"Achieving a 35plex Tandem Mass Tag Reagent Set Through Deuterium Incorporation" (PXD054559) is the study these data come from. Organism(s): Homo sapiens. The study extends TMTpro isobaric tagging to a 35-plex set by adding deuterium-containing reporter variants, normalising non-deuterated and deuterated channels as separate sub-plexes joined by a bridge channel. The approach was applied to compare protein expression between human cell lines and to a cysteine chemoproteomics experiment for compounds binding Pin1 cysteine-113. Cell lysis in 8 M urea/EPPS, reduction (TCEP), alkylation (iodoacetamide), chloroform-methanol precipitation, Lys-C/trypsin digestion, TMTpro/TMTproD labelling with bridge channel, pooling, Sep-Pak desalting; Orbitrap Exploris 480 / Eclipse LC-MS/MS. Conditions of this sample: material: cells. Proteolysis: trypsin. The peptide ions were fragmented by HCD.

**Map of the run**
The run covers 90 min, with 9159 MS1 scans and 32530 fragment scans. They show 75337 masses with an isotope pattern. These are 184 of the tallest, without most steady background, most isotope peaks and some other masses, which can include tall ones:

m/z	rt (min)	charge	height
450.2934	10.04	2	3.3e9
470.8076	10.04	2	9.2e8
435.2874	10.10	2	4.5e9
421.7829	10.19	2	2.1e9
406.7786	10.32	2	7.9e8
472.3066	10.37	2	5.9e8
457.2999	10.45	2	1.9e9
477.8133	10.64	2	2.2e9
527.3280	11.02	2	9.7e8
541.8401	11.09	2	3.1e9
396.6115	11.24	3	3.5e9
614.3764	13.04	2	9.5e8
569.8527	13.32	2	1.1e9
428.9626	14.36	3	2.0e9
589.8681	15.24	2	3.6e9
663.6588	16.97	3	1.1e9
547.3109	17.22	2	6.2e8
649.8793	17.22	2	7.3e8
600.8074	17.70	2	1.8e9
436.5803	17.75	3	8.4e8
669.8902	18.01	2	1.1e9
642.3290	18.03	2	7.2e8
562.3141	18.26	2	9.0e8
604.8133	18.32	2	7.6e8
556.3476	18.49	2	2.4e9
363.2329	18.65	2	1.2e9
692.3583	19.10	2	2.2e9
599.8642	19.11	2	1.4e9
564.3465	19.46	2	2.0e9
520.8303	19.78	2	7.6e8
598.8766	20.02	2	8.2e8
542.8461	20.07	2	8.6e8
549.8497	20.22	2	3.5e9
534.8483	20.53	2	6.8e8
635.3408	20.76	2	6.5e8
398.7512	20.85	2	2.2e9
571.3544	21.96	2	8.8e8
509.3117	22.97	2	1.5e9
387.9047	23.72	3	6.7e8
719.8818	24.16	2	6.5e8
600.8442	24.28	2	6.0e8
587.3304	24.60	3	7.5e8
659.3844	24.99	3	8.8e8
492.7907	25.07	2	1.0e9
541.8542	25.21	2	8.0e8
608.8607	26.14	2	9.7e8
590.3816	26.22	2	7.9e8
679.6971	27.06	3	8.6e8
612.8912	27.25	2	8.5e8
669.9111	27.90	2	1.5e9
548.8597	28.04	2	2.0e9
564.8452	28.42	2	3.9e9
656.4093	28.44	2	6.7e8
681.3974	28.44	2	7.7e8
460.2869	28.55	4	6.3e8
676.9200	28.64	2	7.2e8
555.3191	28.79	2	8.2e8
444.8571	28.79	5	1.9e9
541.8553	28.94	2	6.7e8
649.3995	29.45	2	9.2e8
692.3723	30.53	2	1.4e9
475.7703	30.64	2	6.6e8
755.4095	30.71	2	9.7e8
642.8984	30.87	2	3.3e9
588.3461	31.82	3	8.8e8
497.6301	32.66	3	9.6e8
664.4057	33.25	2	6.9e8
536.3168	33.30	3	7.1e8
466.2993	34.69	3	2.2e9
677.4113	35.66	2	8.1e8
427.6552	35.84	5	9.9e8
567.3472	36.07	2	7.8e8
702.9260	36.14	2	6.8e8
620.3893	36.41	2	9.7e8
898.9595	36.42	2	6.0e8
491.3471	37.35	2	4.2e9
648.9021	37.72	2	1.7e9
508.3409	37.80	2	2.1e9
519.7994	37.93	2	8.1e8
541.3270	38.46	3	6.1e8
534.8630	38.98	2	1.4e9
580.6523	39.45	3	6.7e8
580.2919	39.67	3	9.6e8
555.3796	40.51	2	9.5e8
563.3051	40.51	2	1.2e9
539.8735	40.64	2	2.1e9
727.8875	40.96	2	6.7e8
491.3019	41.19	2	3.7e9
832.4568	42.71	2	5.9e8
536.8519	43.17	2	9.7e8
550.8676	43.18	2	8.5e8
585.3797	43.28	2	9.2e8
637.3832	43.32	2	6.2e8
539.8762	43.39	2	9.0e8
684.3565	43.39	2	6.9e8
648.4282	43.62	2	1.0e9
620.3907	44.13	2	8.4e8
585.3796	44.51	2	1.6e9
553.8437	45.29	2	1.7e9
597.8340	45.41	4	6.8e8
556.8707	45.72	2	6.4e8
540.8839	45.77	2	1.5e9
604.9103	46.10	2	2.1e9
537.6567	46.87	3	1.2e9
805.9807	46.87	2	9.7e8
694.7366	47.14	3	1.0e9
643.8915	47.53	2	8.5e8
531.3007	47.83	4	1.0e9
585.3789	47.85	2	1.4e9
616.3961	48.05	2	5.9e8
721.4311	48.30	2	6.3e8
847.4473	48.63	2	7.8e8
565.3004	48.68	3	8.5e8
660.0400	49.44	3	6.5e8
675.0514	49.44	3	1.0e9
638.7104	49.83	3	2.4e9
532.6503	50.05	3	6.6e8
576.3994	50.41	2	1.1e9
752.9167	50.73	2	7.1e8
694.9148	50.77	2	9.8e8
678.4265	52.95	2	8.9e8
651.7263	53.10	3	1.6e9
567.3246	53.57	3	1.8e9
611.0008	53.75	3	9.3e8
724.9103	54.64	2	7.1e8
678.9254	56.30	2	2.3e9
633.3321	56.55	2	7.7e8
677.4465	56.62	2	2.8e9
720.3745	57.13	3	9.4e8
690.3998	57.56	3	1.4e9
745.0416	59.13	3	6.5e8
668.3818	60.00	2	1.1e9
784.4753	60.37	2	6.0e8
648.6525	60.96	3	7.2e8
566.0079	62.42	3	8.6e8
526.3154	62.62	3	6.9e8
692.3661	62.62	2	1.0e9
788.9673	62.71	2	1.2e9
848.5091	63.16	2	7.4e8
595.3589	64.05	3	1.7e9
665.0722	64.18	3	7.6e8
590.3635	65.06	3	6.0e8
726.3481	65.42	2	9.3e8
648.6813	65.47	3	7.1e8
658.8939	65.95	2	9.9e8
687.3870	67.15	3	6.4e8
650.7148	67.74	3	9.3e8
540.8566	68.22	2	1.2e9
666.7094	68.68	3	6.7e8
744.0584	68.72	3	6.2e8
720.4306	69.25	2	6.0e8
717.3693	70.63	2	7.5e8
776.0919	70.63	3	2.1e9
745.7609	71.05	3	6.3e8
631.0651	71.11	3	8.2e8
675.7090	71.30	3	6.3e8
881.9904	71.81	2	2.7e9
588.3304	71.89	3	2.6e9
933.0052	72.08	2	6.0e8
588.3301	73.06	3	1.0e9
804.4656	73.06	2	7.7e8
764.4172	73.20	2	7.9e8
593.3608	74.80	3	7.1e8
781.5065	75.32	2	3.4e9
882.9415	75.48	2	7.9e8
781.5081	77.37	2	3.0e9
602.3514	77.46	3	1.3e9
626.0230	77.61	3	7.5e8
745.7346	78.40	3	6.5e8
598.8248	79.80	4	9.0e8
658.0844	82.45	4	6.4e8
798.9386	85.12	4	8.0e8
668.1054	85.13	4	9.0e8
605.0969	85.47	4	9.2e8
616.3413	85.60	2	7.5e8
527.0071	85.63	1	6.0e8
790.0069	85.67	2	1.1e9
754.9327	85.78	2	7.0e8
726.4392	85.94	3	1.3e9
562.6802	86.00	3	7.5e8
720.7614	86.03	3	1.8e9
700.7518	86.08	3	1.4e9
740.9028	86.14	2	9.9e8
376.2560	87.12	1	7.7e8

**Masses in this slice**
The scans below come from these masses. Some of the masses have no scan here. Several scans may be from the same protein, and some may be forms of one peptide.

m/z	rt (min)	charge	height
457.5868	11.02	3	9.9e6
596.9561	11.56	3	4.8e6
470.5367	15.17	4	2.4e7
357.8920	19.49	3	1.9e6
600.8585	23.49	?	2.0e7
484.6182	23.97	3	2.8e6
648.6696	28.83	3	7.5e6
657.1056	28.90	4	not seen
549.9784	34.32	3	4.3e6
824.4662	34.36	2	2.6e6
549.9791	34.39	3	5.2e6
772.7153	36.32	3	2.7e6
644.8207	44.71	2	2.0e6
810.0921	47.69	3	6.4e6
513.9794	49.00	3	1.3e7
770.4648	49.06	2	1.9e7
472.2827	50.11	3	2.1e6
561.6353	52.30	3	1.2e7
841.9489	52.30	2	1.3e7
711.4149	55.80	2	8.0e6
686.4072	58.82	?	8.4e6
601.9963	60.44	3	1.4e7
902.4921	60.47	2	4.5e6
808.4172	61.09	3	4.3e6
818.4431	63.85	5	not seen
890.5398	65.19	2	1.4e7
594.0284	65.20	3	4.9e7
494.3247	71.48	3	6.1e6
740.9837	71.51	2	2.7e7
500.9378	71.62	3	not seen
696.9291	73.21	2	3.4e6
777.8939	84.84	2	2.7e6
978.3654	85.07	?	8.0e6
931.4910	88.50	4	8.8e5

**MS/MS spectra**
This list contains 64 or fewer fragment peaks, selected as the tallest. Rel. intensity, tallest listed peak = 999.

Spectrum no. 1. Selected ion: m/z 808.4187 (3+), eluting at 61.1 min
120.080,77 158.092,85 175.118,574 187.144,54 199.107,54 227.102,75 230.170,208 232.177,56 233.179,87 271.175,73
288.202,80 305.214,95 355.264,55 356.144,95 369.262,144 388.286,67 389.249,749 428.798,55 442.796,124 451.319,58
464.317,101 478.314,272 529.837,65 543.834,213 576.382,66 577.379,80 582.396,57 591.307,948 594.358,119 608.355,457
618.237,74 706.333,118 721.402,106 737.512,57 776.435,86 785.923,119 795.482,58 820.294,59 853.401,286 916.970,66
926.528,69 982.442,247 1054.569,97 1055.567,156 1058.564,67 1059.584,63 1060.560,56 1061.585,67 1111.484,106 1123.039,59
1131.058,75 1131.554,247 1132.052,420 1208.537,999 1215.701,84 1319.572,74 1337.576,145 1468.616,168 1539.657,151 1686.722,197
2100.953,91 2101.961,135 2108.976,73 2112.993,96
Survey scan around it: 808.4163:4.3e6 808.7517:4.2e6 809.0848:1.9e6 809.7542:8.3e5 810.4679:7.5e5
Possible identities:
1. (+304.21)-K(+304.21)FAMEPEEFDSDTLR: 0.99
Marked peaks: immonium F = 120.080, y1-NH3 = 158.092, y1 = 175.118, int(EP-CO) = 199.107, int(EP) = 227.102, y2-NH3 = 271.175, y2 = 288.202, whole tag = 305.214, int(EPE) = 356.144, b1^2 = 369.262, y3 = 389.249, b2^2 = 442.796, b3^2 = 478.314, b4^2 = 543.834, y5 = 591.307, b5^2 = 608.355, int(PEEFD) = 618.237, y6 = 706.333, b7^2 = 721.402, b1 = 737.512, b8^2 = 785.923, y7 = 853.401, b10^2 = 916.970, y8 = 982.442, y9 = 1111.484, y10 = 1208.537, b5 = 1215.701, y11-H2O = 1319.572, y11 = 1337.576, y12 = 1468.616, y13 = 1539.657, y14 = 1686.722

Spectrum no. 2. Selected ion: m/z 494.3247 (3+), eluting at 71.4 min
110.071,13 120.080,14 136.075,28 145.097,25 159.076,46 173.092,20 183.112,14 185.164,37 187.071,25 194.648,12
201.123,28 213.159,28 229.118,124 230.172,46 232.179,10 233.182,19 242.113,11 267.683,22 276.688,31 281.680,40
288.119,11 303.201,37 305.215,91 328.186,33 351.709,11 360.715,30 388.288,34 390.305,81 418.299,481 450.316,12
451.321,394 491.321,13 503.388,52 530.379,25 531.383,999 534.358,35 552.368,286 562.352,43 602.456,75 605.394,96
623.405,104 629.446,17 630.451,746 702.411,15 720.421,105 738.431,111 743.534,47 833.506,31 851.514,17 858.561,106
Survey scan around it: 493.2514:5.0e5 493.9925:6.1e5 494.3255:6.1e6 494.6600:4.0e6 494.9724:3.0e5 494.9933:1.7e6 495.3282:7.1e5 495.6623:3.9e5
Possible identities:
1. (+304.21)-LLVLDATK(+304.21): 0.99
Marked peaks: int(AT-CO) = 145.097, int(DA-CO) = 159.076, int(AT) = 173.092, int(LV-CO) = 185.164, int(DA) = 187.071, int(LD-CO) = 201.123, int(LV) = 213.159, int(LD) = 229.118, y2-H2O^2 = 267.683, y2^2 = 276.688, int(DAT) = 288.119, y3-H2O^2 = 303.201, whole tag = 305.215, int(VLD) = 328.186, y4-H2O^2 = 360.715, a1 = 390.305, b1 = 418.299, y1 = 451.321, a2 = 503.388, b2 = 531.383, y2-H2O = 534.358, y2 = 552.368, a3 = 602.456, y3-H2O = 605.394, y3 = 623.405, b3 = 630.451, y4-H2O = 720.421, y4 = 738.431, b4 = 743.534, y5-H2O = 833.506, y5 = 851.514, b5 = 858.561

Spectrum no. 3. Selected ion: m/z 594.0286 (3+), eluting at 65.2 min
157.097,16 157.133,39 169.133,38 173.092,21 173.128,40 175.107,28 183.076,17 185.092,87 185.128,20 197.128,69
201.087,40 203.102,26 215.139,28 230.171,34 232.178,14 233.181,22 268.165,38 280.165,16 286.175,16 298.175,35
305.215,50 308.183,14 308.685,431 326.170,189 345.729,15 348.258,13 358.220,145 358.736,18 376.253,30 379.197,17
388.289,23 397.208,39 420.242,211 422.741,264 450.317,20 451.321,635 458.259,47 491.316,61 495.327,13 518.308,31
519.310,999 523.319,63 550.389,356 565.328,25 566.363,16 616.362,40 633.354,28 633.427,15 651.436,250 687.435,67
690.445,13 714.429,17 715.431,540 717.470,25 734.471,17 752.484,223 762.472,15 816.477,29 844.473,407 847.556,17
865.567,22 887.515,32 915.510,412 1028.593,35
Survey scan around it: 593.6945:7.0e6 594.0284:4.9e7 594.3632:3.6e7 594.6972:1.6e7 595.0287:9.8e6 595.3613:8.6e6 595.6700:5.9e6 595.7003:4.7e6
Possible identities:
1. (+304.21)-DVPVEALTTVK(+304.21): 0.99
Marked peaks: int(AL-CO) = 157.133, int(VP-CO) = 169.133, int(EA-CO) = 173.092, int(TT-CO) = 175.107, int(EA-H2O) = 183.076, int(TT-H2O) = 185.092, int(AL) = 185.128, int(VP) = 197.128, int(EA) = 201.087, int(TT) = 203.102, int(LT) = 215.139, int(ALT-H2O) = 268.165, int(ALT) = 286.175, whole tag = 305.215, int(PVE) = 326.170, int(PVEA) = 397.208, b1 = 420.242, y1 = 451.321, a2 = 491.316, b2 = 519.310, y2 = 550.389, b3 = 616.362, y3-H2O = 633.427, y3 = 651.436, a4 = 687.435, b4 = 715.431, y4-H2O = 734.471, y4 = 752.484, a5 = 816.477, b5 = 844.473, y5-H2O = 847.556, y5 = 865.567, a6 = 887.515, b6 = 915.510, b7 = 1028.593

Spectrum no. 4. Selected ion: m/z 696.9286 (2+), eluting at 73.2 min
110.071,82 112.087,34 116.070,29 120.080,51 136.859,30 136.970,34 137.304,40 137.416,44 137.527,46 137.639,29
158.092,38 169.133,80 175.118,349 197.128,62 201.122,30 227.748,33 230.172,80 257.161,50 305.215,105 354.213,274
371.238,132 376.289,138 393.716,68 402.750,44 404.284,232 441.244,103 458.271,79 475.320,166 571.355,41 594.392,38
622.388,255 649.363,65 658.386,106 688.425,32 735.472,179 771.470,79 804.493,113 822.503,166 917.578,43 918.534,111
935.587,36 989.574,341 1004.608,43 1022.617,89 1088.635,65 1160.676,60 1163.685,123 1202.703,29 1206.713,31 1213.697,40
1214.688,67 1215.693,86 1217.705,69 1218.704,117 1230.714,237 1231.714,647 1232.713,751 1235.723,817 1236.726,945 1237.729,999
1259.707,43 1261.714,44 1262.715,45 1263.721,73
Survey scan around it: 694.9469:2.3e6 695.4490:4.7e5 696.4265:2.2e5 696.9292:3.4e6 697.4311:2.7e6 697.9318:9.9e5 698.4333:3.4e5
Possible identities:
1. (+304.21)-VAFISLSPVR: 0.99
Marked peaks: immonium R-NH3 = 112.087, immonium F = 120.080, y1-NH3 = 158.092, y1 = 175.118, y2-NH3 = 257.161, whole tag = 305.215, y3-NH3 = 354.213, y3 = 371.238, a1 = 376.289, b1 = 404.284, y4-NH3 = 441.244, y4 = 458.271, b2 = 475.320, y5 = 571.355, a3 = 594.392, b3 = 622.388, y6 = 658.386, b4 = 735.472, y7 = 771.470, b5-H2O = 804.493, b5 = 822.503, b6-H2O = 917.578, y8 = 918.534, b6 = 935.587, y9 = 989.574, b7-H2O = 1004.608, b7 = 1022.617

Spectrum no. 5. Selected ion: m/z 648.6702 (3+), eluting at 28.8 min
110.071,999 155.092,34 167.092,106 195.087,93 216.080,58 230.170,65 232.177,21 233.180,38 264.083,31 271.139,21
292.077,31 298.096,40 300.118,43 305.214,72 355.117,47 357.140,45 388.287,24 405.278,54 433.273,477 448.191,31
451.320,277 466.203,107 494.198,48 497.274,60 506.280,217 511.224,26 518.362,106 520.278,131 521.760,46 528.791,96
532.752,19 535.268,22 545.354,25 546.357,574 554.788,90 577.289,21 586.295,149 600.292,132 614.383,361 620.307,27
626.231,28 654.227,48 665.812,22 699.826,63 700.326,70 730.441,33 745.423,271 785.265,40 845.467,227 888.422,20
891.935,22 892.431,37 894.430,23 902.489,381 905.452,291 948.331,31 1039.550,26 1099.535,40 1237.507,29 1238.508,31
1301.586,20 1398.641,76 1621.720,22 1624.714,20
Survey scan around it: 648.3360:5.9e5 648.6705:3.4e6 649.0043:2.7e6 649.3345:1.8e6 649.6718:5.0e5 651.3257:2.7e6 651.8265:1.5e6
Possible identities:
1. (+304.21)-QIPSDGHC(+57.02)MYK(+304.21): 0.99
Marked peaks: immonium H = 110.071, int(GH-CO) = 167.092, int(GH) = 195.087, int(C(+57.02)M-CO) = 264.083, int(C(+57.02)M) = 292.077, int(HC(+57.02)) = 298.096, int(PSD) = 300.118, whole tag = 305.214, int(GHC(+57.02)) = 355.117, int(PSDG) = 357.140, a1 = 405.278, b1 = 433.273, y1 = 451.320, int(PSDGH) = 494.198, a2 = 518.362, b7^2 = 520.278, y5^2 = 521.760, b2 = 546.357, b8^2 = 600.292, y2 = 614.383, int(PSDGHC(+57.02)) = 654.227, b9^2 = 665.812, y9^2 = 699.826, y9^2 M+1 = 700.326, b4 = 730.441, y3 = 745.423, b5 = 845.467, y4-NH3 = 888.422, b6 = 902.489, y4 = 905.452, b7 = 1039.550, y6 = 1099.535, y8 = 1301.586, y9 = 1398.641

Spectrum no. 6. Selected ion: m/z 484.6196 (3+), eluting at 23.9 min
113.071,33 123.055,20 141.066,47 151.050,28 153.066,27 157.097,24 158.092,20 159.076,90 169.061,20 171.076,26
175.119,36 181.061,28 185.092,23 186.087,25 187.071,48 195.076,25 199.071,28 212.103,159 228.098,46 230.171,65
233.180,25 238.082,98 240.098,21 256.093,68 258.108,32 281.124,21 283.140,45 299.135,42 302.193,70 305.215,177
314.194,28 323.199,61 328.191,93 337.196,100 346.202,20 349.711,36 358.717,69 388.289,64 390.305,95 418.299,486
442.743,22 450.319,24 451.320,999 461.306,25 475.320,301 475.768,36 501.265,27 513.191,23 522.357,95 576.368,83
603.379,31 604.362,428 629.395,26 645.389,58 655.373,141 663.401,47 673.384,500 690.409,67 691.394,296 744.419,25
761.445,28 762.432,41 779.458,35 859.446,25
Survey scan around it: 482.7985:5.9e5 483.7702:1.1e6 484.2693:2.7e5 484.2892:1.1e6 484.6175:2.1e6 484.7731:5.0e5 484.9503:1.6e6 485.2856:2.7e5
Possible identities:
1. (+304.21)-LGESAN(-17.03)AAK(+304.21): 0.35
Marked peaks: int(AN(-17.03)-CO) = 141.066, int(SA) = 159.076, int(AN(-17.03)) = 169.061, int(GE) = 187.071, int(SAN(-17.03)-H2O) = 238.082, int(AN(-17.03)A) = 240.098, int(SAN(-17.03)) = 256.093, whole tag = 305.215, y4-NH3^2 = 337.196, a1 = 390.305, b1 = 418.299, y1 = 451.320, b2 = 475.320, y2 = 522.357, a3 = 576.368, b3 = 604.362, a4 = 663.401, b4-H2O = 673.384, y4 = 690.409, b4 = 691.394, b5-H2O = 744.419, y5 = 761.445, b5 = 762.432, b6 = 859.446

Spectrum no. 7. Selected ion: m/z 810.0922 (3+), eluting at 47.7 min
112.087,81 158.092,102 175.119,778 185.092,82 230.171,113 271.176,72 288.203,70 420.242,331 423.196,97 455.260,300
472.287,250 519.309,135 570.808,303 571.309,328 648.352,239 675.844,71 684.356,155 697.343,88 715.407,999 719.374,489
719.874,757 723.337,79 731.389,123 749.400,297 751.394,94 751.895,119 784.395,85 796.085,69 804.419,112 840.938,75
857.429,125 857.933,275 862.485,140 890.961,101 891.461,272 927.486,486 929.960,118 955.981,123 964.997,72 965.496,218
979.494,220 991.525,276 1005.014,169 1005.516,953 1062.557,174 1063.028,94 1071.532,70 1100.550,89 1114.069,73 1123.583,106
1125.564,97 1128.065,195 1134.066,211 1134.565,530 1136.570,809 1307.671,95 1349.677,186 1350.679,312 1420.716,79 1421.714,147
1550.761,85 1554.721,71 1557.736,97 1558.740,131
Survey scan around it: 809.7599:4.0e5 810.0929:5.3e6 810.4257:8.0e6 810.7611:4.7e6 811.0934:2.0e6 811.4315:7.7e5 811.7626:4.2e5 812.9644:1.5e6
Possible identities:
1. (+304.21)-DVETLEAPEGRPDSGVPSLR: 0.99
Marked peaks: immonium R-NH3 = 112.087, y1-NH3 = 158.092, y1 = 175.119, int(PS) = 185.092, y2-NH3 = 271.176, y2 = 288.203, b1 = 420.242, y4-NH3 = 455.260, y4 = 472.287, b2 = 519.309, y11^2 = 570.808, y11^2 M+1 = 571.309, b3 = 648.352, y7 = 715.407, y14^2 = 719.374, y14^2 M+1 = 719.874, b4-H2O = 731.389, b4 = 749.400, b11^2 = 751.394, b11^2 M+1 = 751.895, precursor-NH3^3 = 804.419, b13^2 = 857.429, b5 = 862.485, y17^2 = 890.961, y9 = 927.486, b6 = 991.525, y19^2 = 1005.014, b7 = 1062.557, y11-NH3 = 1123.583, y13-NH3 = 1349.677, y14-NH3 = 1420.716

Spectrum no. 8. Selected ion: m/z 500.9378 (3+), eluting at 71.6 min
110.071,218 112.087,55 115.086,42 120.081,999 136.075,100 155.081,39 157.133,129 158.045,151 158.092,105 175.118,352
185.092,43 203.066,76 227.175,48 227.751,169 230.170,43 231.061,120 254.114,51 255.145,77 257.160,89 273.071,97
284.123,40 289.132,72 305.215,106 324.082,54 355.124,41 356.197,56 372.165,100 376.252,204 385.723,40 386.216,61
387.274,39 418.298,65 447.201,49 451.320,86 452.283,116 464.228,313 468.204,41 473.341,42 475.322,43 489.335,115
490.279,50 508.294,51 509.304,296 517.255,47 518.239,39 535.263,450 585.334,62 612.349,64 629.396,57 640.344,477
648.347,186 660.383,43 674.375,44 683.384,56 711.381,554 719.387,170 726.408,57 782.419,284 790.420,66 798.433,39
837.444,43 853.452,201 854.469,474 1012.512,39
Possible identities:
1. (+304.21)-FGMAAALAGTMR: 0.99
Marked peaks: immonium R-NH3 = 112.087, immonium F = 120.081, y1-NH3 = 158.092, y1 = 175.118, y2-NH3 = 289.132, whole tag = 305.215, y4-NH3 = 447.201, b1 = 452.283, y4 = 464.228, b2 = 509.304, y5-H2O = 517.255, y5-NH3 = 518.239, y5 = 535.263, a3 = 612.349, b3 = 640.344, y6 = 648.347, a4 = 683.384, b4 = 711.381, y7 = 719.387, b5 = 782.419, y8 = 790.420, b6 = 853.452

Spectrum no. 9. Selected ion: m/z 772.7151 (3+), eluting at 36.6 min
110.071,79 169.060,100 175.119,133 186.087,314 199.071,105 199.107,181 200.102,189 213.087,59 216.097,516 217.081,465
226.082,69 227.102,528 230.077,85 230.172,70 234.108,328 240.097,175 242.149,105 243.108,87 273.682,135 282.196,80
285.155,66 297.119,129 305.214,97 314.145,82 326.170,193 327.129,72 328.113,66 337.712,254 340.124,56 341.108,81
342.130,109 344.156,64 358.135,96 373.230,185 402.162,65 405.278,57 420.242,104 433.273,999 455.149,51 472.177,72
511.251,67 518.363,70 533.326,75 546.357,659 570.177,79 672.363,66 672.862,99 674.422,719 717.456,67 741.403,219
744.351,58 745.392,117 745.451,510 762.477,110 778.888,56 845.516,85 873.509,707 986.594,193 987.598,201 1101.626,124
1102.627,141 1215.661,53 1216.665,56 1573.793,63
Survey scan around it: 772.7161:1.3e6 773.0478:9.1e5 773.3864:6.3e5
Possible identities:
1. (+304.21)-QLQAQIDNQNDPEVGQQS: 0.99
Marked peaks: int(GQ) = 186.087, int(PE-CO) = 199.107, int(QA) = 200.102, int(DP) = 213.087, y2-H2O = 216.097, y2-NH3 = 217.081, int(PE) = 227.102, int(DN) = 230.077, y2 = 234.108, int(LQ) = 242.149, int(NQ) = 243.108, int(VGQ) = 285.155, whole tag = 305.214, int(GQQ) = 314.145, int(PEV) = 326.170, int(NDP) = 327.129, int(DPE) = 342.130, y3-H2O = 344.156, int(DNQ) = 358.135, y4-NH3 = 402.162, a1 = 405.278, b1 = 433.273, int(DNQN) = 472.177, int(PEVGQ) = 511.251, a2 = 518.363, b2 = 546.357, a4 = 717.456, y7 = 744.351, b4 = 745.451, a5 = 845.516, b5 = 873.509, b6 = 986.594, b6 M+1 = 987.598, b7 = 1101.626, b7 M+1 = 1102.627, b8 = 1215.661, b8 M+1 = 1216.665

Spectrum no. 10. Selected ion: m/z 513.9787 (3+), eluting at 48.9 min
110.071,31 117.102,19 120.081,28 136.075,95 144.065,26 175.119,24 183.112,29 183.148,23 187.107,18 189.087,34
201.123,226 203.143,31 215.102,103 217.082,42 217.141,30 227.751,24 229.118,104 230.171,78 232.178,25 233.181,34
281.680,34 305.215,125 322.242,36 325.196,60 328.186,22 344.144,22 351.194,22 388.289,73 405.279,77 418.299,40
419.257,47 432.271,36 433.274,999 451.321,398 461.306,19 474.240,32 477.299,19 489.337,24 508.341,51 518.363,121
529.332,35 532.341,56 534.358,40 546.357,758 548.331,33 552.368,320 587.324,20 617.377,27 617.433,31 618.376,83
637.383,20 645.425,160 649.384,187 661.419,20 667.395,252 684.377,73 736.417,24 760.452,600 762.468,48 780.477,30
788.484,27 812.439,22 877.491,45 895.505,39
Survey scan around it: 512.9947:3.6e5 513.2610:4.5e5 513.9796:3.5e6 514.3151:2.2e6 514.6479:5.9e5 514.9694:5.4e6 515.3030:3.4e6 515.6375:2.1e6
Possible identities:
1. (+304.21)-QIVDLDTK(+304.21): 0.99
Marked peaks: int(VD-CO) = 187.107, int(DT-CO) = 189.087, int(DL-CO) = 201.123, int(VD) = 215.102, int(DT) = 217.082, int(DL) = 229.118, whole tag = 305.215, y3-H2O^2 = 325.196, int(IVD) = 328.186, int(DLD) = 344.144, a1 = 405.279, b1 = 433.274, y1 = 451.321, a2 = 518.363, b2-NH3 = 529.332, y2-H2O = 534.358, b2 = 546.357, y2 = 552.368, a3 = 617.433, b3 = 645.425, y3-H2O = 649.384, y3 = 667.395, b4 = 760.452, y4-H2O = 762.468, y4 = 780.477, y5-H2O = 877.491, y5 = 895.505

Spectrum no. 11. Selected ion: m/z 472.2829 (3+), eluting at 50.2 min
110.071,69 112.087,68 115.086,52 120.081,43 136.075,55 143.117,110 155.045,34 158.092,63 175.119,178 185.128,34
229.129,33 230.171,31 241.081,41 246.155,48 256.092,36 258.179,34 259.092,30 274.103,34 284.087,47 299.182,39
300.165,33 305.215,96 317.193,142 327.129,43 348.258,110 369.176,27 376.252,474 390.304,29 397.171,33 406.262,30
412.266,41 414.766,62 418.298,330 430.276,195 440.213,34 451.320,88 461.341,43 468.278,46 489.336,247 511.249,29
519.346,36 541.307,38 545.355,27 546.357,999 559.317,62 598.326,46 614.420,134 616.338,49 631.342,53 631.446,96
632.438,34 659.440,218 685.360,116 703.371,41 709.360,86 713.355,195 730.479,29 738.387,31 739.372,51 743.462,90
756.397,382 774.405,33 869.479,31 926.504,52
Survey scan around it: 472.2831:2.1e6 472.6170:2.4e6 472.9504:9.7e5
Possible identities:
1. (+304.21)-ALGLAS(-18.01)GELAAR: 0.85
Marked peaks: immonium R-NH3 = 112.087, y1-NH3 = 158.092, y1 = 175.119, int(LA) = 185.128, y2-NH3 = 229.129, y2 = 246.155, int(S(-18.01)GE) = 256.092, y3-H2O = 299.182, y3-NH3 = 300.165, whole tag = 305.215, y3 = 317.193, int(AS(-18.01)GE) = 327.129, a1 = 348.258, int(S(-18.01)GEL) = 369.176, b1 = 376.252, y4-H2O = 412.266, y4 = 430.276, a2 = 461.341, b2 = 489.336, y5-H2O = 541.307, b3 = 546.357, y5 = 559.317, y6-H2O = 598.326, y6 = 616.338, a4 = 631.446, b4 = 659.440, y7 = 685.360, b5 = 730.479, y8-H2O = 738.387, y8-NH3 = 739.372, y8 = 756.397, y9 = 869.479, y10 = 926.504

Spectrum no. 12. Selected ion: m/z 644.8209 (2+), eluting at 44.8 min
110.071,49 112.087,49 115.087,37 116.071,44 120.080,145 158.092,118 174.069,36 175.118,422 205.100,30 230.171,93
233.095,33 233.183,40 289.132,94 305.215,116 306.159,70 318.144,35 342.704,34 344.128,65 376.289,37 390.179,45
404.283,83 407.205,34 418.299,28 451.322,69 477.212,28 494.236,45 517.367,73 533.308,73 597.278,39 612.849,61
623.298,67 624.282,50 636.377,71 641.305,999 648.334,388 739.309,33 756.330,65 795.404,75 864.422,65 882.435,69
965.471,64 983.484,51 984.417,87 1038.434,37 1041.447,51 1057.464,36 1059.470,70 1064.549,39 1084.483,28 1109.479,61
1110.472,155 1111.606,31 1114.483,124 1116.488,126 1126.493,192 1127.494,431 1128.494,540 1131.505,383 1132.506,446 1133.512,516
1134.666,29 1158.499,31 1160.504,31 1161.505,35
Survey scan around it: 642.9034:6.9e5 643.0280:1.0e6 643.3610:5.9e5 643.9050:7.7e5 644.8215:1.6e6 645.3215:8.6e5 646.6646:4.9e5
Possible identities:
1. (+304.21)-PMDFSTMR: 0.99
Marked peaks: immonium R-NH3 = 112.087, immonium F = 120.080, y1-NH3 = 158.092, y1 = 175.118, y2-NH3 = 289.132, whole tag = 305.215, y2 = 306.159, y3-NH3 = 390.179, y3 = 407.205, y4-NH3 = 477.212, y4 = 494.236, b2 = 533.308, y5-H2O = 623.298, y5-NH3 = 624.282, y5 = 641.305, b3 = 648.334, y6-NH3 = 739.309, y6 = 756.330, b4 = 795.404, b5-H2O = 864.422, b5 = 882.435, b6-H2O = 965.471, b6 = 983.484

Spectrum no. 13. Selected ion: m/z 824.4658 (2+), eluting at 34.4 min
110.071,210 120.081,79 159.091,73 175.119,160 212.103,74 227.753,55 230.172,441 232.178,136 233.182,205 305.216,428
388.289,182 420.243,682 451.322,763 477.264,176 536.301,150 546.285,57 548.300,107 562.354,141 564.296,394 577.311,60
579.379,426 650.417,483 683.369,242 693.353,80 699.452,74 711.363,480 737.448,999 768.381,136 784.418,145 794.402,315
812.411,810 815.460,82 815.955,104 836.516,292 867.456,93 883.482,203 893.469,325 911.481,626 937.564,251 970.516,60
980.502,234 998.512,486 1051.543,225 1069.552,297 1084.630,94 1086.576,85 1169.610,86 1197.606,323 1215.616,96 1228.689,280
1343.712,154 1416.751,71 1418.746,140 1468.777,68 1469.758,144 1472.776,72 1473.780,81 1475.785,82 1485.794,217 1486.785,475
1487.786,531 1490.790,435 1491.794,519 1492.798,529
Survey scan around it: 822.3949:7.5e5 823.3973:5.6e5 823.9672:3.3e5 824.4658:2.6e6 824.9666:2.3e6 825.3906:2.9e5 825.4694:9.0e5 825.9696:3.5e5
Possible identities:
1. (+304.21)-DGSFTVSAQK(+304.21): 0.99
Marked peaks: immonium F = 120.081, whole tag = 305.216, b1 = 420.243, y1 = 451.322, b2 = 477.264, a3 = 536.301, b3-H2O = 546.285, y2-NH3 = 562.354, b3 = 564.296, y2 = 579.379, y3 = 650.417, a4 = 683.369, b4-H2O = 693.353, b4 = 711.363, y4 = 737.448, a5 = 784.418, b5-H2O = 794.402, b5 = 812.411, precursor-H2O^2 = 815.460, precursor-NH3^2 = 815.955, y5 = 836.516, a6 = 883.482, b6-H2O = 893.469, b6 = 911.481, y6 = 937.564, a7 = 970.516, b7-H2O = 980.502, b7 = 998.512, b8-H2O = 1051.543, b8 = 1069.552, y7 = 1084.630, a9 = 1169.610, b9 = 1197.606, y9 = 1228.689

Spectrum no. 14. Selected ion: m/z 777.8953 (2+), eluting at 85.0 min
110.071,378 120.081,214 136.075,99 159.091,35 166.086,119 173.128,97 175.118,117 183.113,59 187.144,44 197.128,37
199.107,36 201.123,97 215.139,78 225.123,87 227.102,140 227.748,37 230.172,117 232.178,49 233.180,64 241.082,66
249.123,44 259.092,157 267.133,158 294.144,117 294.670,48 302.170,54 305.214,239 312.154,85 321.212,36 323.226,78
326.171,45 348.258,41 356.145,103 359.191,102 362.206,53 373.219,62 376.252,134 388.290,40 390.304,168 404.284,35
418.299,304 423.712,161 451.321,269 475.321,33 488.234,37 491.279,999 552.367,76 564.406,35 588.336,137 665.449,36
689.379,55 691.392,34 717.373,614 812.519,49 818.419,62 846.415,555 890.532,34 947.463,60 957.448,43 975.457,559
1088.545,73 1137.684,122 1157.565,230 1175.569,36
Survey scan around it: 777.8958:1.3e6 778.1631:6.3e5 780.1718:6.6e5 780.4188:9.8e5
Possible identities:
1. (+304.21)-ADPEEELSLTF: 0.99
Marked peaks: immonium F = 120.081, y1 = 166.086, int(LS-CO) = 173.128, int(LS-H2O) = 183.113, int(LT-CO) = 187.144, int(LT-H2O) = 197.128, int(PE-CO) = 199.107, int(LS) = 201.123, int(LT) = 215.139, int(PE) = 227.102, int(EE-H2O) = 241.082, y2-H2O = 249.123, int(EE) = 259.092, y2 = 267.133, int(SLT) = 302.170, whole tag = 305.214, a1 = 348.258, int(PEE) = 356.145, y3-H2O = 362.206, b1 = 376.252, b2 = 491.279, b3 = 588.336, a4 = 689.379, b4 = 717.373, a5 = 818.419, b5 = 846.415, a6 = 947.463, b6-H2O = 957.448, b6 = 975.457, b7 = 1088.545, b8-H2O = 1157.565, b8 = 1175.569

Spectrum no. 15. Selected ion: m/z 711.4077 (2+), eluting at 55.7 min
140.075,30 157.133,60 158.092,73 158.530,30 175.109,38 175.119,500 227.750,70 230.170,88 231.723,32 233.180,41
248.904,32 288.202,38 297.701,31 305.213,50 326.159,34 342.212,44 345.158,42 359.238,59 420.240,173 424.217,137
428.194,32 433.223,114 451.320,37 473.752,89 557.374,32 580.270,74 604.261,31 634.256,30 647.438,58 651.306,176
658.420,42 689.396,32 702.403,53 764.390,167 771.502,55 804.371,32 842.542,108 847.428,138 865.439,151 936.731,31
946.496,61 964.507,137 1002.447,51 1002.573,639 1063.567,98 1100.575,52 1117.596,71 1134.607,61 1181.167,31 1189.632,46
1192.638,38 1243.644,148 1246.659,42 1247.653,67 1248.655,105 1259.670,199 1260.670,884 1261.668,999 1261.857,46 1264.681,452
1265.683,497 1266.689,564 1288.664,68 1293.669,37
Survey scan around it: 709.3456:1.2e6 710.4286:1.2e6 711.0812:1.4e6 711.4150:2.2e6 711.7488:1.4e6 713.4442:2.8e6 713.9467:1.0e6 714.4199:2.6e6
Possible identities:
1. (+304.21)-DC(+57.02)ALTVVALR: 0.99
Marked peaks: y1-NH3 = 158.092, y1 = 175.119, y2 = 288.202, whole tag = 305.213, y3-NH3 = 342.212, int(C(+57.02)AL) = 345.158, y3 = 359.238, b1 = 420.240, y5 = 557.374, b2 = 580.270, b3 = 651.306, y6 = 658.420, precursor-H2O^2 = 702.403, b4 = 764.390, y7 = 771.502, y8 = 842.542, b5-H2O = 847.428, b5 = 865.439, b6-H2O = 946.496, b6 = 964.507, y9 = 1002.573, b7 = 1063.567, b8 = 1134.607

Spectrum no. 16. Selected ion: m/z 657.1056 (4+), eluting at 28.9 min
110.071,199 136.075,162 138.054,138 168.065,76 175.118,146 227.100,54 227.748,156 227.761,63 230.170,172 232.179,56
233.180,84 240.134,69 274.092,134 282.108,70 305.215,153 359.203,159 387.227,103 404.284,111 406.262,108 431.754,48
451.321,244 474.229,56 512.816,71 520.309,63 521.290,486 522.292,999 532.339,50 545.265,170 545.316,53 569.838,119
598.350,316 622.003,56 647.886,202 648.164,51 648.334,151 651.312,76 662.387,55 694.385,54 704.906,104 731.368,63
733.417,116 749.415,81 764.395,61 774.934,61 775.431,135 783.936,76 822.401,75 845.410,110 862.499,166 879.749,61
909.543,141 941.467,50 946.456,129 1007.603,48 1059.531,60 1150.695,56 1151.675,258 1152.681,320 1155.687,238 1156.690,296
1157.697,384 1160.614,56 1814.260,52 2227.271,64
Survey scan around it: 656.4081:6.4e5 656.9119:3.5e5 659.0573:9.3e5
Possible identities:
1. (+304.21)-K(+304.21)GTENGVNGTLTSNVADSPR: 0.99
Marked peaks: y1 = 175.118, whole tag = 305.215, y3 = 359.203, y4 = 474.229, b4^2 = 512.816, y5 = 545.265, b5^2 = 569.838, b6^2 = 598.350, b7^2 = 647.886, b8^2 = 704.906, b9^2 = 733.417, b10-H2O^2 = 774.934, b10-NH3^2 = 775.431, b10^2 = 783.936, y8 = 845.410, y9 = 946.456, b4-NH3 = 1007.603, y10 = 1059.531

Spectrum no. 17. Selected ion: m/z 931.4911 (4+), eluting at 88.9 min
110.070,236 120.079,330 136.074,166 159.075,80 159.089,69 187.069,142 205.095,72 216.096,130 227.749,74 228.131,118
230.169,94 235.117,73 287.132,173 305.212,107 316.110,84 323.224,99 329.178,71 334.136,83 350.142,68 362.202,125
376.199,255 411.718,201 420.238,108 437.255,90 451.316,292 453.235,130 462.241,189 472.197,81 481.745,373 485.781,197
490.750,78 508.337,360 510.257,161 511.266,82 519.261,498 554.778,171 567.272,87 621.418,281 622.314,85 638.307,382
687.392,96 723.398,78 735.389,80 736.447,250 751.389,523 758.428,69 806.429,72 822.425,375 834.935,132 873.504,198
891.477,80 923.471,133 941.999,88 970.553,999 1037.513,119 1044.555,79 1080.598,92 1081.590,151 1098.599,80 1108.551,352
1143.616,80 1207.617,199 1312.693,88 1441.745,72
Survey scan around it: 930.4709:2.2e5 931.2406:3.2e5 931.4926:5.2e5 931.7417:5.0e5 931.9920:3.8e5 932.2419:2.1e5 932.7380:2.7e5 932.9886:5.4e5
Possible identities: unidentified

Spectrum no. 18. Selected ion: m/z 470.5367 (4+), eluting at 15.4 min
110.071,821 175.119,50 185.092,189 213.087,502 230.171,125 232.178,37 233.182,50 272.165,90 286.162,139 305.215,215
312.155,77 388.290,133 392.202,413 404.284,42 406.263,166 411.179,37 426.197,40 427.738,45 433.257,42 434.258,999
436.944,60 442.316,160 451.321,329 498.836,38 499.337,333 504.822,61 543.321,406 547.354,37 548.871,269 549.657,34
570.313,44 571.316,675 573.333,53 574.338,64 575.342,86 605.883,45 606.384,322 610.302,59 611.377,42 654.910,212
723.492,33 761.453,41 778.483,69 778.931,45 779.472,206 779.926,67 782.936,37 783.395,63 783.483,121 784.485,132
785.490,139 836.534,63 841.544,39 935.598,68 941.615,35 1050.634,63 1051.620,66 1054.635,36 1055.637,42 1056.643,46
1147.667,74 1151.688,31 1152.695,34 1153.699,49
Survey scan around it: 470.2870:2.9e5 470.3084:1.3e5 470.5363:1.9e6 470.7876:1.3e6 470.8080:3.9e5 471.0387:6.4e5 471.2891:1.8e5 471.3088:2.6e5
Possible identities:
1. (+304.21)-EHPDVNK(+304.21)K(+304.21): 0.99
Marked peaks: immonium H = 110.071, int(PD-CO) = 185.092, int(PD) = 213.087, b2^2 = 286.162, whole tag = 305.215, int(PDV) = 312.155, b4^2 = 392.202, a1 = 406.263, int(PDVN) = 426.197, b1 = 434.258, y6^3 = 436.944, y2^2 = 442.316, y1 = 451.321, y3^2 = 499.337, a2 = 543.321, int(NK(+304.21)) = 547.354, y4^2 = 548.871, b2 = 571.316, y5^2 = 606.384, y6^2 = 654.910, int(DVNK(+304.21)) = 761.453, b4 = 783.395

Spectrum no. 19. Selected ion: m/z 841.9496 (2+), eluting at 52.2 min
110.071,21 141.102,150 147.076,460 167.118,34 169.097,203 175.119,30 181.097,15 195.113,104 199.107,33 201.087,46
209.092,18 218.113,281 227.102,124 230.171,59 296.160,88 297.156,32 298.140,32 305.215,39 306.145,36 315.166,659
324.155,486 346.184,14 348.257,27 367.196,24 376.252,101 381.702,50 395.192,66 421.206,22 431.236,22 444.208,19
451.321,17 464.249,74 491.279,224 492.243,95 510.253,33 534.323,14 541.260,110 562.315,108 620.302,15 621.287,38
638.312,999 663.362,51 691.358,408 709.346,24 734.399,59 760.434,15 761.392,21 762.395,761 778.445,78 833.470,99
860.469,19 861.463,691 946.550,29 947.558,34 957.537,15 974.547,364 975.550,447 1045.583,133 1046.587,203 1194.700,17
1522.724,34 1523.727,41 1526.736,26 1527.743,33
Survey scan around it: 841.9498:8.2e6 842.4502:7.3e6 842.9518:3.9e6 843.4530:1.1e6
Possible identities:
1. (+304.21)-ADAEAVLAPPEPAQ: 0.99
Marked peaks: int(AP-CO) = 141.102, y1 = 147.076, int(PP-CO) = 167.118, int(AP) = 169.097, int(PP) = 195.113, int(PE-CO) = 199.107, y2-NH3 = 201.087, int(PE-H2O) = 209.092, y2 = 218.113, int(PE) = 227.102, y3-H2O = 297.156, y3-NH3 = 298.140, whole tag = 305.215, int(PPE-H2O) = 306.145, y3 = 315.166, int(PPE) = 324.155, a1 = 348.257, b1 = 376.252, int(APPE) = 395.192, int(PPEP) = 421.206, y4 = 444.208, b2 = 491.279, int(PPEPA) = 492.243, a3 = 534.323, y5 = 541.260, b3 = 562.315, y6-H2O = 620.302, y6-NH3 = 621.287, y6 = 638.312, a4 = 663.362, b4 = 691.358, y7 = 709.346, a5 = 734.399, b5 = 762.395, a6 = 833.470, b6 = 861.463, a7 = 946.550, a7 M+1 = 947.558, b7 = 974.547, b7 M+1 = 975.550, b8 = 1045.583

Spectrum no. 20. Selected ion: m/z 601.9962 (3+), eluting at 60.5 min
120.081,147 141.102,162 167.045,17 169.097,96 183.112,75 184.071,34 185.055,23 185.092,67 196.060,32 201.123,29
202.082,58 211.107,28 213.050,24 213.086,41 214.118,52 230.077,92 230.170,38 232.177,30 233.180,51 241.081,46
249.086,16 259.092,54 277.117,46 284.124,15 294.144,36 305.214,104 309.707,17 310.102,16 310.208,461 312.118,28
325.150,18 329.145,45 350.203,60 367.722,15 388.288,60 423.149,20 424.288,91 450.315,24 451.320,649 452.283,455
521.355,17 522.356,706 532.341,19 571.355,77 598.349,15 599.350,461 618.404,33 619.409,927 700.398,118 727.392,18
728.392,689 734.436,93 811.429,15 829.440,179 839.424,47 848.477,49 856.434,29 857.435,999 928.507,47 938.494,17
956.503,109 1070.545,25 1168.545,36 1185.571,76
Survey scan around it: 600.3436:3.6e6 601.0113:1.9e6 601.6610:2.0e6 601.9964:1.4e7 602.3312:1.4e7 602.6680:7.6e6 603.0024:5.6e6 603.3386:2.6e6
Possible identities:
1. (+304.21)-FFEEVNDPAK(+304.21): 0.99
Marked peaks: immonium F = 120.081, int(PA-CO) = 141.102, int(PA) = 169.097, int(DP-CO) = 185.092, int(ND-CO) = 202.082, int(DP) = 213.086, int(VN) = 214.118, int(ND) = 230.077, int(EE-H2O) = 241.081, int(EE) = 259.092, int(FE) = 277.117, int(DPA) = 284.124, whole tag = 305.214, y3^2 = 310.208, int(VND) = 329.145, y4^2 = 367.722, a1 = 424.288, y1 = 451.320, b1 = 452.283, y2 = 522.356, a2 = 571.355, b2 = 599.350, y3 = 619.409, a3 = 700.398, b3 = 728.392, y4 = 734.436, a4 = 829.440, b4-H2O = 839.424, y5 = 848.477, b4 = 857.435, a5 = 928.507, b5-H2O = 938.494, b5 = 956.503, b6 = 1070.545, b7-NH3 = 1168.545, b7 = 1185.571

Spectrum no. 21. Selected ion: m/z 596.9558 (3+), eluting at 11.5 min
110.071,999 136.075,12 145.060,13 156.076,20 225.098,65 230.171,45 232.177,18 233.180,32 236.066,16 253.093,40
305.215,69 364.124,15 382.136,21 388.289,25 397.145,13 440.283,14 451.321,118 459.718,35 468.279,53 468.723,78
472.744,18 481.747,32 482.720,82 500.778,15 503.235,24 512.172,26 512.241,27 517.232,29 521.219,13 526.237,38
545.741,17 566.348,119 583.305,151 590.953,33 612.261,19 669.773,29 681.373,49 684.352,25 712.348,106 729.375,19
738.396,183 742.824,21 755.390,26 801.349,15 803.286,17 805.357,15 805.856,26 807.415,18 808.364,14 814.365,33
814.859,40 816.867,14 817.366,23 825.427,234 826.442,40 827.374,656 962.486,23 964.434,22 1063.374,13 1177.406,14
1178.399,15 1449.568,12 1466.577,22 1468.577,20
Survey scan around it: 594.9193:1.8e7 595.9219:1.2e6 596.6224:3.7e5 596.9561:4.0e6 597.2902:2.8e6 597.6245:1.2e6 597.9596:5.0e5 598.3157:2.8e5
Possible identities:
1. (+304.21)-YDEDHSGDDK(+304.21): 0.99
Marked peaks: immonium H = 110.071, immonium Y = 136.075, int(SG) = 145.060, int(HS) = 225.098, int(DH) = 253.093, whole tag = 305.215, int(EDH-H2O) = 364.124, int(EDH) = 382.136, int(DHSG) = 397.145, a1 = 440.283, y1 = 451.321, b1 = 468.279, y6-H2O^2 = 472.744, y6^2 = 481.747, b5^2 = 482.720, b6-H2O^2 = 517.232, b6^2 = 526.237, b7-H2O^2 = 545.741, y2 = 566.348, b2 = 583.305, precursor-H2O^3 = 590.953, b8^2 = 612.261, b9^2 = 669.773, y3 = 681.373, a3 = 684.352, b3 = 712.348, y4 = 738.396, y5-H2O = 807.415, y5 = 825.427, b4 = 827.374, y6 = 962.486, b5 = 964.434

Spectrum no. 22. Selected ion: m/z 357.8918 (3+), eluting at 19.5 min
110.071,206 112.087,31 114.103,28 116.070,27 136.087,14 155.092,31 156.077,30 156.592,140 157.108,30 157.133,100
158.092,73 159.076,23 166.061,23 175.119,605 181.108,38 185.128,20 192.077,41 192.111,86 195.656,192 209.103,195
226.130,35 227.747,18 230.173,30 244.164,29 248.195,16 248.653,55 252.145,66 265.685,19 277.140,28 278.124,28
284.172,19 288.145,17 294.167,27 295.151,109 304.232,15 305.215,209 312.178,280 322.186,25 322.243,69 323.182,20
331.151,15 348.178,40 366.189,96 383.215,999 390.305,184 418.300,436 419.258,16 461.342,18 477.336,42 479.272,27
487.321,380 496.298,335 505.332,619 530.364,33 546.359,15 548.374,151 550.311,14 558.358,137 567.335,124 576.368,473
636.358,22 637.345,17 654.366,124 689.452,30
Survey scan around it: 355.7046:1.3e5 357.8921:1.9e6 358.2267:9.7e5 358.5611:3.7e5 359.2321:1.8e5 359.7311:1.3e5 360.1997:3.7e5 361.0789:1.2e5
Possible identities:
1. (+304.21)-ISAIAHR: 0.99
Marked peaks: immonium H = 110.071, immonium R-NH3 = 112.087, y2^2 = 156.592, y1-H2O = 157.108, int(AI-CO) = 157.133, y1-NH3 = 158.092, int(SA) = 159.076, y1 = 175.119, int(AH-CO) = 181.108, int(AI) = 185.128, y3^2 = 192.111, int(AH) = 209.103, y4^2 = 248.653, y5^2 = 284.172, y2-H2O = 294.167, y2-NH3 = 295.151, whole tag = 305.215, y2 = 312.178, int(IAH) = 322.186, y3-NH3 = 366.189, y3 = 383.215, a1 = 390.305, b1 = 418.300, a2 = 477.336, y4-NH3 = 479.272, b2-H2O = 487.321, y4 = 496.298, b2 = 505.332, a3 = 548.374, y5-NH3 = 550.311, b3-H2O = 558.358, y5 = 567.335, b3 = 576.368, y6-H2O = 636.358, y6-NH3 = 637.345, y6 = 654.366, b4 = 689.452

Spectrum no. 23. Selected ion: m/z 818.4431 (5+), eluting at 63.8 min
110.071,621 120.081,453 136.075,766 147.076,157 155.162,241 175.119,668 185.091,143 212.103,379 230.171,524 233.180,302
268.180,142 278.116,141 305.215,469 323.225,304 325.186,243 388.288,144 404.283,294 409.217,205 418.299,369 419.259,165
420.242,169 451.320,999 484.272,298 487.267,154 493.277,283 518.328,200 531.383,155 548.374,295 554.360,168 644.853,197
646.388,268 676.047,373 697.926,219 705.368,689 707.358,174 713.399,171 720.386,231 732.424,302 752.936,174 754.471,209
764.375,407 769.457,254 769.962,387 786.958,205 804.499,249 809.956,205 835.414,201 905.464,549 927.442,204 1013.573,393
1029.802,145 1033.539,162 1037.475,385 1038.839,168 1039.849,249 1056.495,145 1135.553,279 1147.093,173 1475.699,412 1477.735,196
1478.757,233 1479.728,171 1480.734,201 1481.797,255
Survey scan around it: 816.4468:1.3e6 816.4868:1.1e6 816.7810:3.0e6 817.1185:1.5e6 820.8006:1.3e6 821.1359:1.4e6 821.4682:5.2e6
Possible identities:
1. (+304.21)-DTGEGYQTPNIILDIQPGGNHVIEDSHK(+304.21)K(+304.21): 0.90
Marked peaks: immonium H = 110.071, immonium Y = 136.075, int(PGG) = 212.103, whole tag = 305.215, int(PNI) = 325.186, b1 = 420.242, y1 = 451.320, y4^2 = 554.360, y13^3 = 676.047, b4 = 707.358, b5 = 764.375, b6 = 927.442, y13^2 = 1013.573, b7-H2O = 1037.475, b11 = 1480.734

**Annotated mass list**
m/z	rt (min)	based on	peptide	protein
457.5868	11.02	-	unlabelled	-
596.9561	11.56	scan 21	(+304.21)-YDEDHSGDDK(+304.21)	UBR4
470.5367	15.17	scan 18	(+304.21)-EHPDVNK(+304.21)K(+304.21)	UBR4
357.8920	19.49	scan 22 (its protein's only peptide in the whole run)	(+304.21)-ISAIAHR	GDE1 (rests on one peptide)
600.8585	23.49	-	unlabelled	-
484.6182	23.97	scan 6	(+304.21)-LGESAN(-17.03)AAK(+304.21) (only a guess)	SFXN1, if the peptide is right
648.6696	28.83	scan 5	(+304.21)-QIPSDGHC(+57.02)MYK(+304.21)	OTUD6B
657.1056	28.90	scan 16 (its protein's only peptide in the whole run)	(+304.21)-K(+304.21)GTENGVNGTLTSNVADSPR	TRAM1 (rests on one peptide)
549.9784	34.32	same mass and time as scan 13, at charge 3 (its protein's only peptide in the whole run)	(+304.21)-DGSFTVSAQK(+304.21)	MICU2 (rests on one peptide)
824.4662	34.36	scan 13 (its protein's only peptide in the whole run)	(+304.21)-DGSFTVSAQK(+304.21)	MICU2 (rests on one peptide)
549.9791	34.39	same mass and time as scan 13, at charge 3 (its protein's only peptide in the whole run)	(+304.21)-DGSFTVSAQK(+304.21)	MICU2 (rests on one peptide)
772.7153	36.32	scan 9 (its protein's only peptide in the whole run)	(+304.21)-QLQAQIDNQNDPEVGQQS	GPRASP2 (rests on one peptide)
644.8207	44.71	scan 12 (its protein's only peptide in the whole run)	(+304.21)-PMDFSTMR	BAZ2A (or a close relative) (rests on one peptide)
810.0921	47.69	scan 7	(+304.21)-DVETLEAPEGRPDSGVPSLR	IRGQ
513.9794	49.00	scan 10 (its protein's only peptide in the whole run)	(+304.21)-QIVDLDTK(+304.21)	PDRG1 (rests on one peptide)
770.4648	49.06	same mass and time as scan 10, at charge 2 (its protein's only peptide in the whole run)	(+304.21)-QIVDLDTK(+304.21)	PDRG1 (rests on one peptide)
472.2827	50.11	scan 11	(+304.21)-ALGLAS(-18.01)GELAAR	IRGQ
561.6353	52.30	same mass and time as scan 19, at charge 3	(+304.21)-ADAEAVLAPPEPAQ	IRGQ
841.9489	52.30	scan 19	(+304.21)-ADAEAVLAPPEPAQ	IRGQ
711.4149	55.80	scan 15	(+304.21)-DC(+57.02)ALTVVALR	OTUD6B
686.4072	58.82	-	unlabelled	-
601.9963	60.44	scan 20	(+304.21)-FFEEVNDPAK(+304.21)	ACADVL
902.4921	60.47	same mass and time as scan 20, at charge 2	(+304.21)-FFEEVNDPAK(+304.21)	ACADVL
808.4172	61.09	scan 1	(+304.21)-K(+304.21)FAMEPEEFDSDTLR	PDIA4
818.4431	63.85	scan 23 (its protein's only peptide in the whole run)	(+304.21)-DTGEGYQTPNIILDIQPGGNHVIEDSHK(+304.21)K(+304.21)	PREPL (rests on one peptide)
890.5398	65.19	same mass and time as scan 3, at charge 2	(+304.21)-DVPVEALTTVK(+304.21)	UBR4
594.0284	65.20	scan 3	(+304.21)-DVPVEALTTVK(+304.21)	UBR4
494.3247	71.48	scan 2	(+304.21)-LLVLDATK(+304.21)	PDPK1 (or a close relative)
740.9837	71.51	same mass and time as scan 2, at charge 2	(+304.21)-LLVLDATK(+304.21)	PDPK1 (or a close relative)
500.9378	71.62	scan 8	(+304.21)-FGMAAALAGTMR	ACADVL
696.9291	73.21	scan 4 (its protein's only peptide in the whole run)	(+304.21)-VAFISLSPVR	UBN2 (rests on one peptide)
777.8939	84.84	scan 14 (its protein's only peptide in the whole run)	(+304.21)-ADPEEELSLTF	TPP1 (rests on one peptide)
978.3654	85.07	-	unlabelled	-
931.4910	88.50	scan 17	unlabelled	-

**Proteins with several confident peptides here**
- Scans 3, 18 and 21: 3 peptides of E3 ubiquitin-protein ligase UBR4 (UBR4, Q5T4S7). These scans cover residues 4036-4046, 4647-4656 and 4773-4780 of its 5183 residues.
- Scans 5 and 15: 2 peptides of Deubiquitinase OTUD6B (OTUD6B, Q8N6M0). These scans cover residues 151-161 and 171-180 of its 293 residues.
- Scans 7, 11 and 19: 3 peptides of Immunity-related GTPase family Q protein (IRGQ, Q8WZA9). These scans cover residues 31-50, 533-544 and 610-623 of its 623 residues.
- Scans 8 and 20: 2 peptides of Very long-chain specific acyl-CoA dehydrogenase, mitochondrial (ACADVL, P49748). These scans cover residues 112-121 and 342-353 of its 655 residues.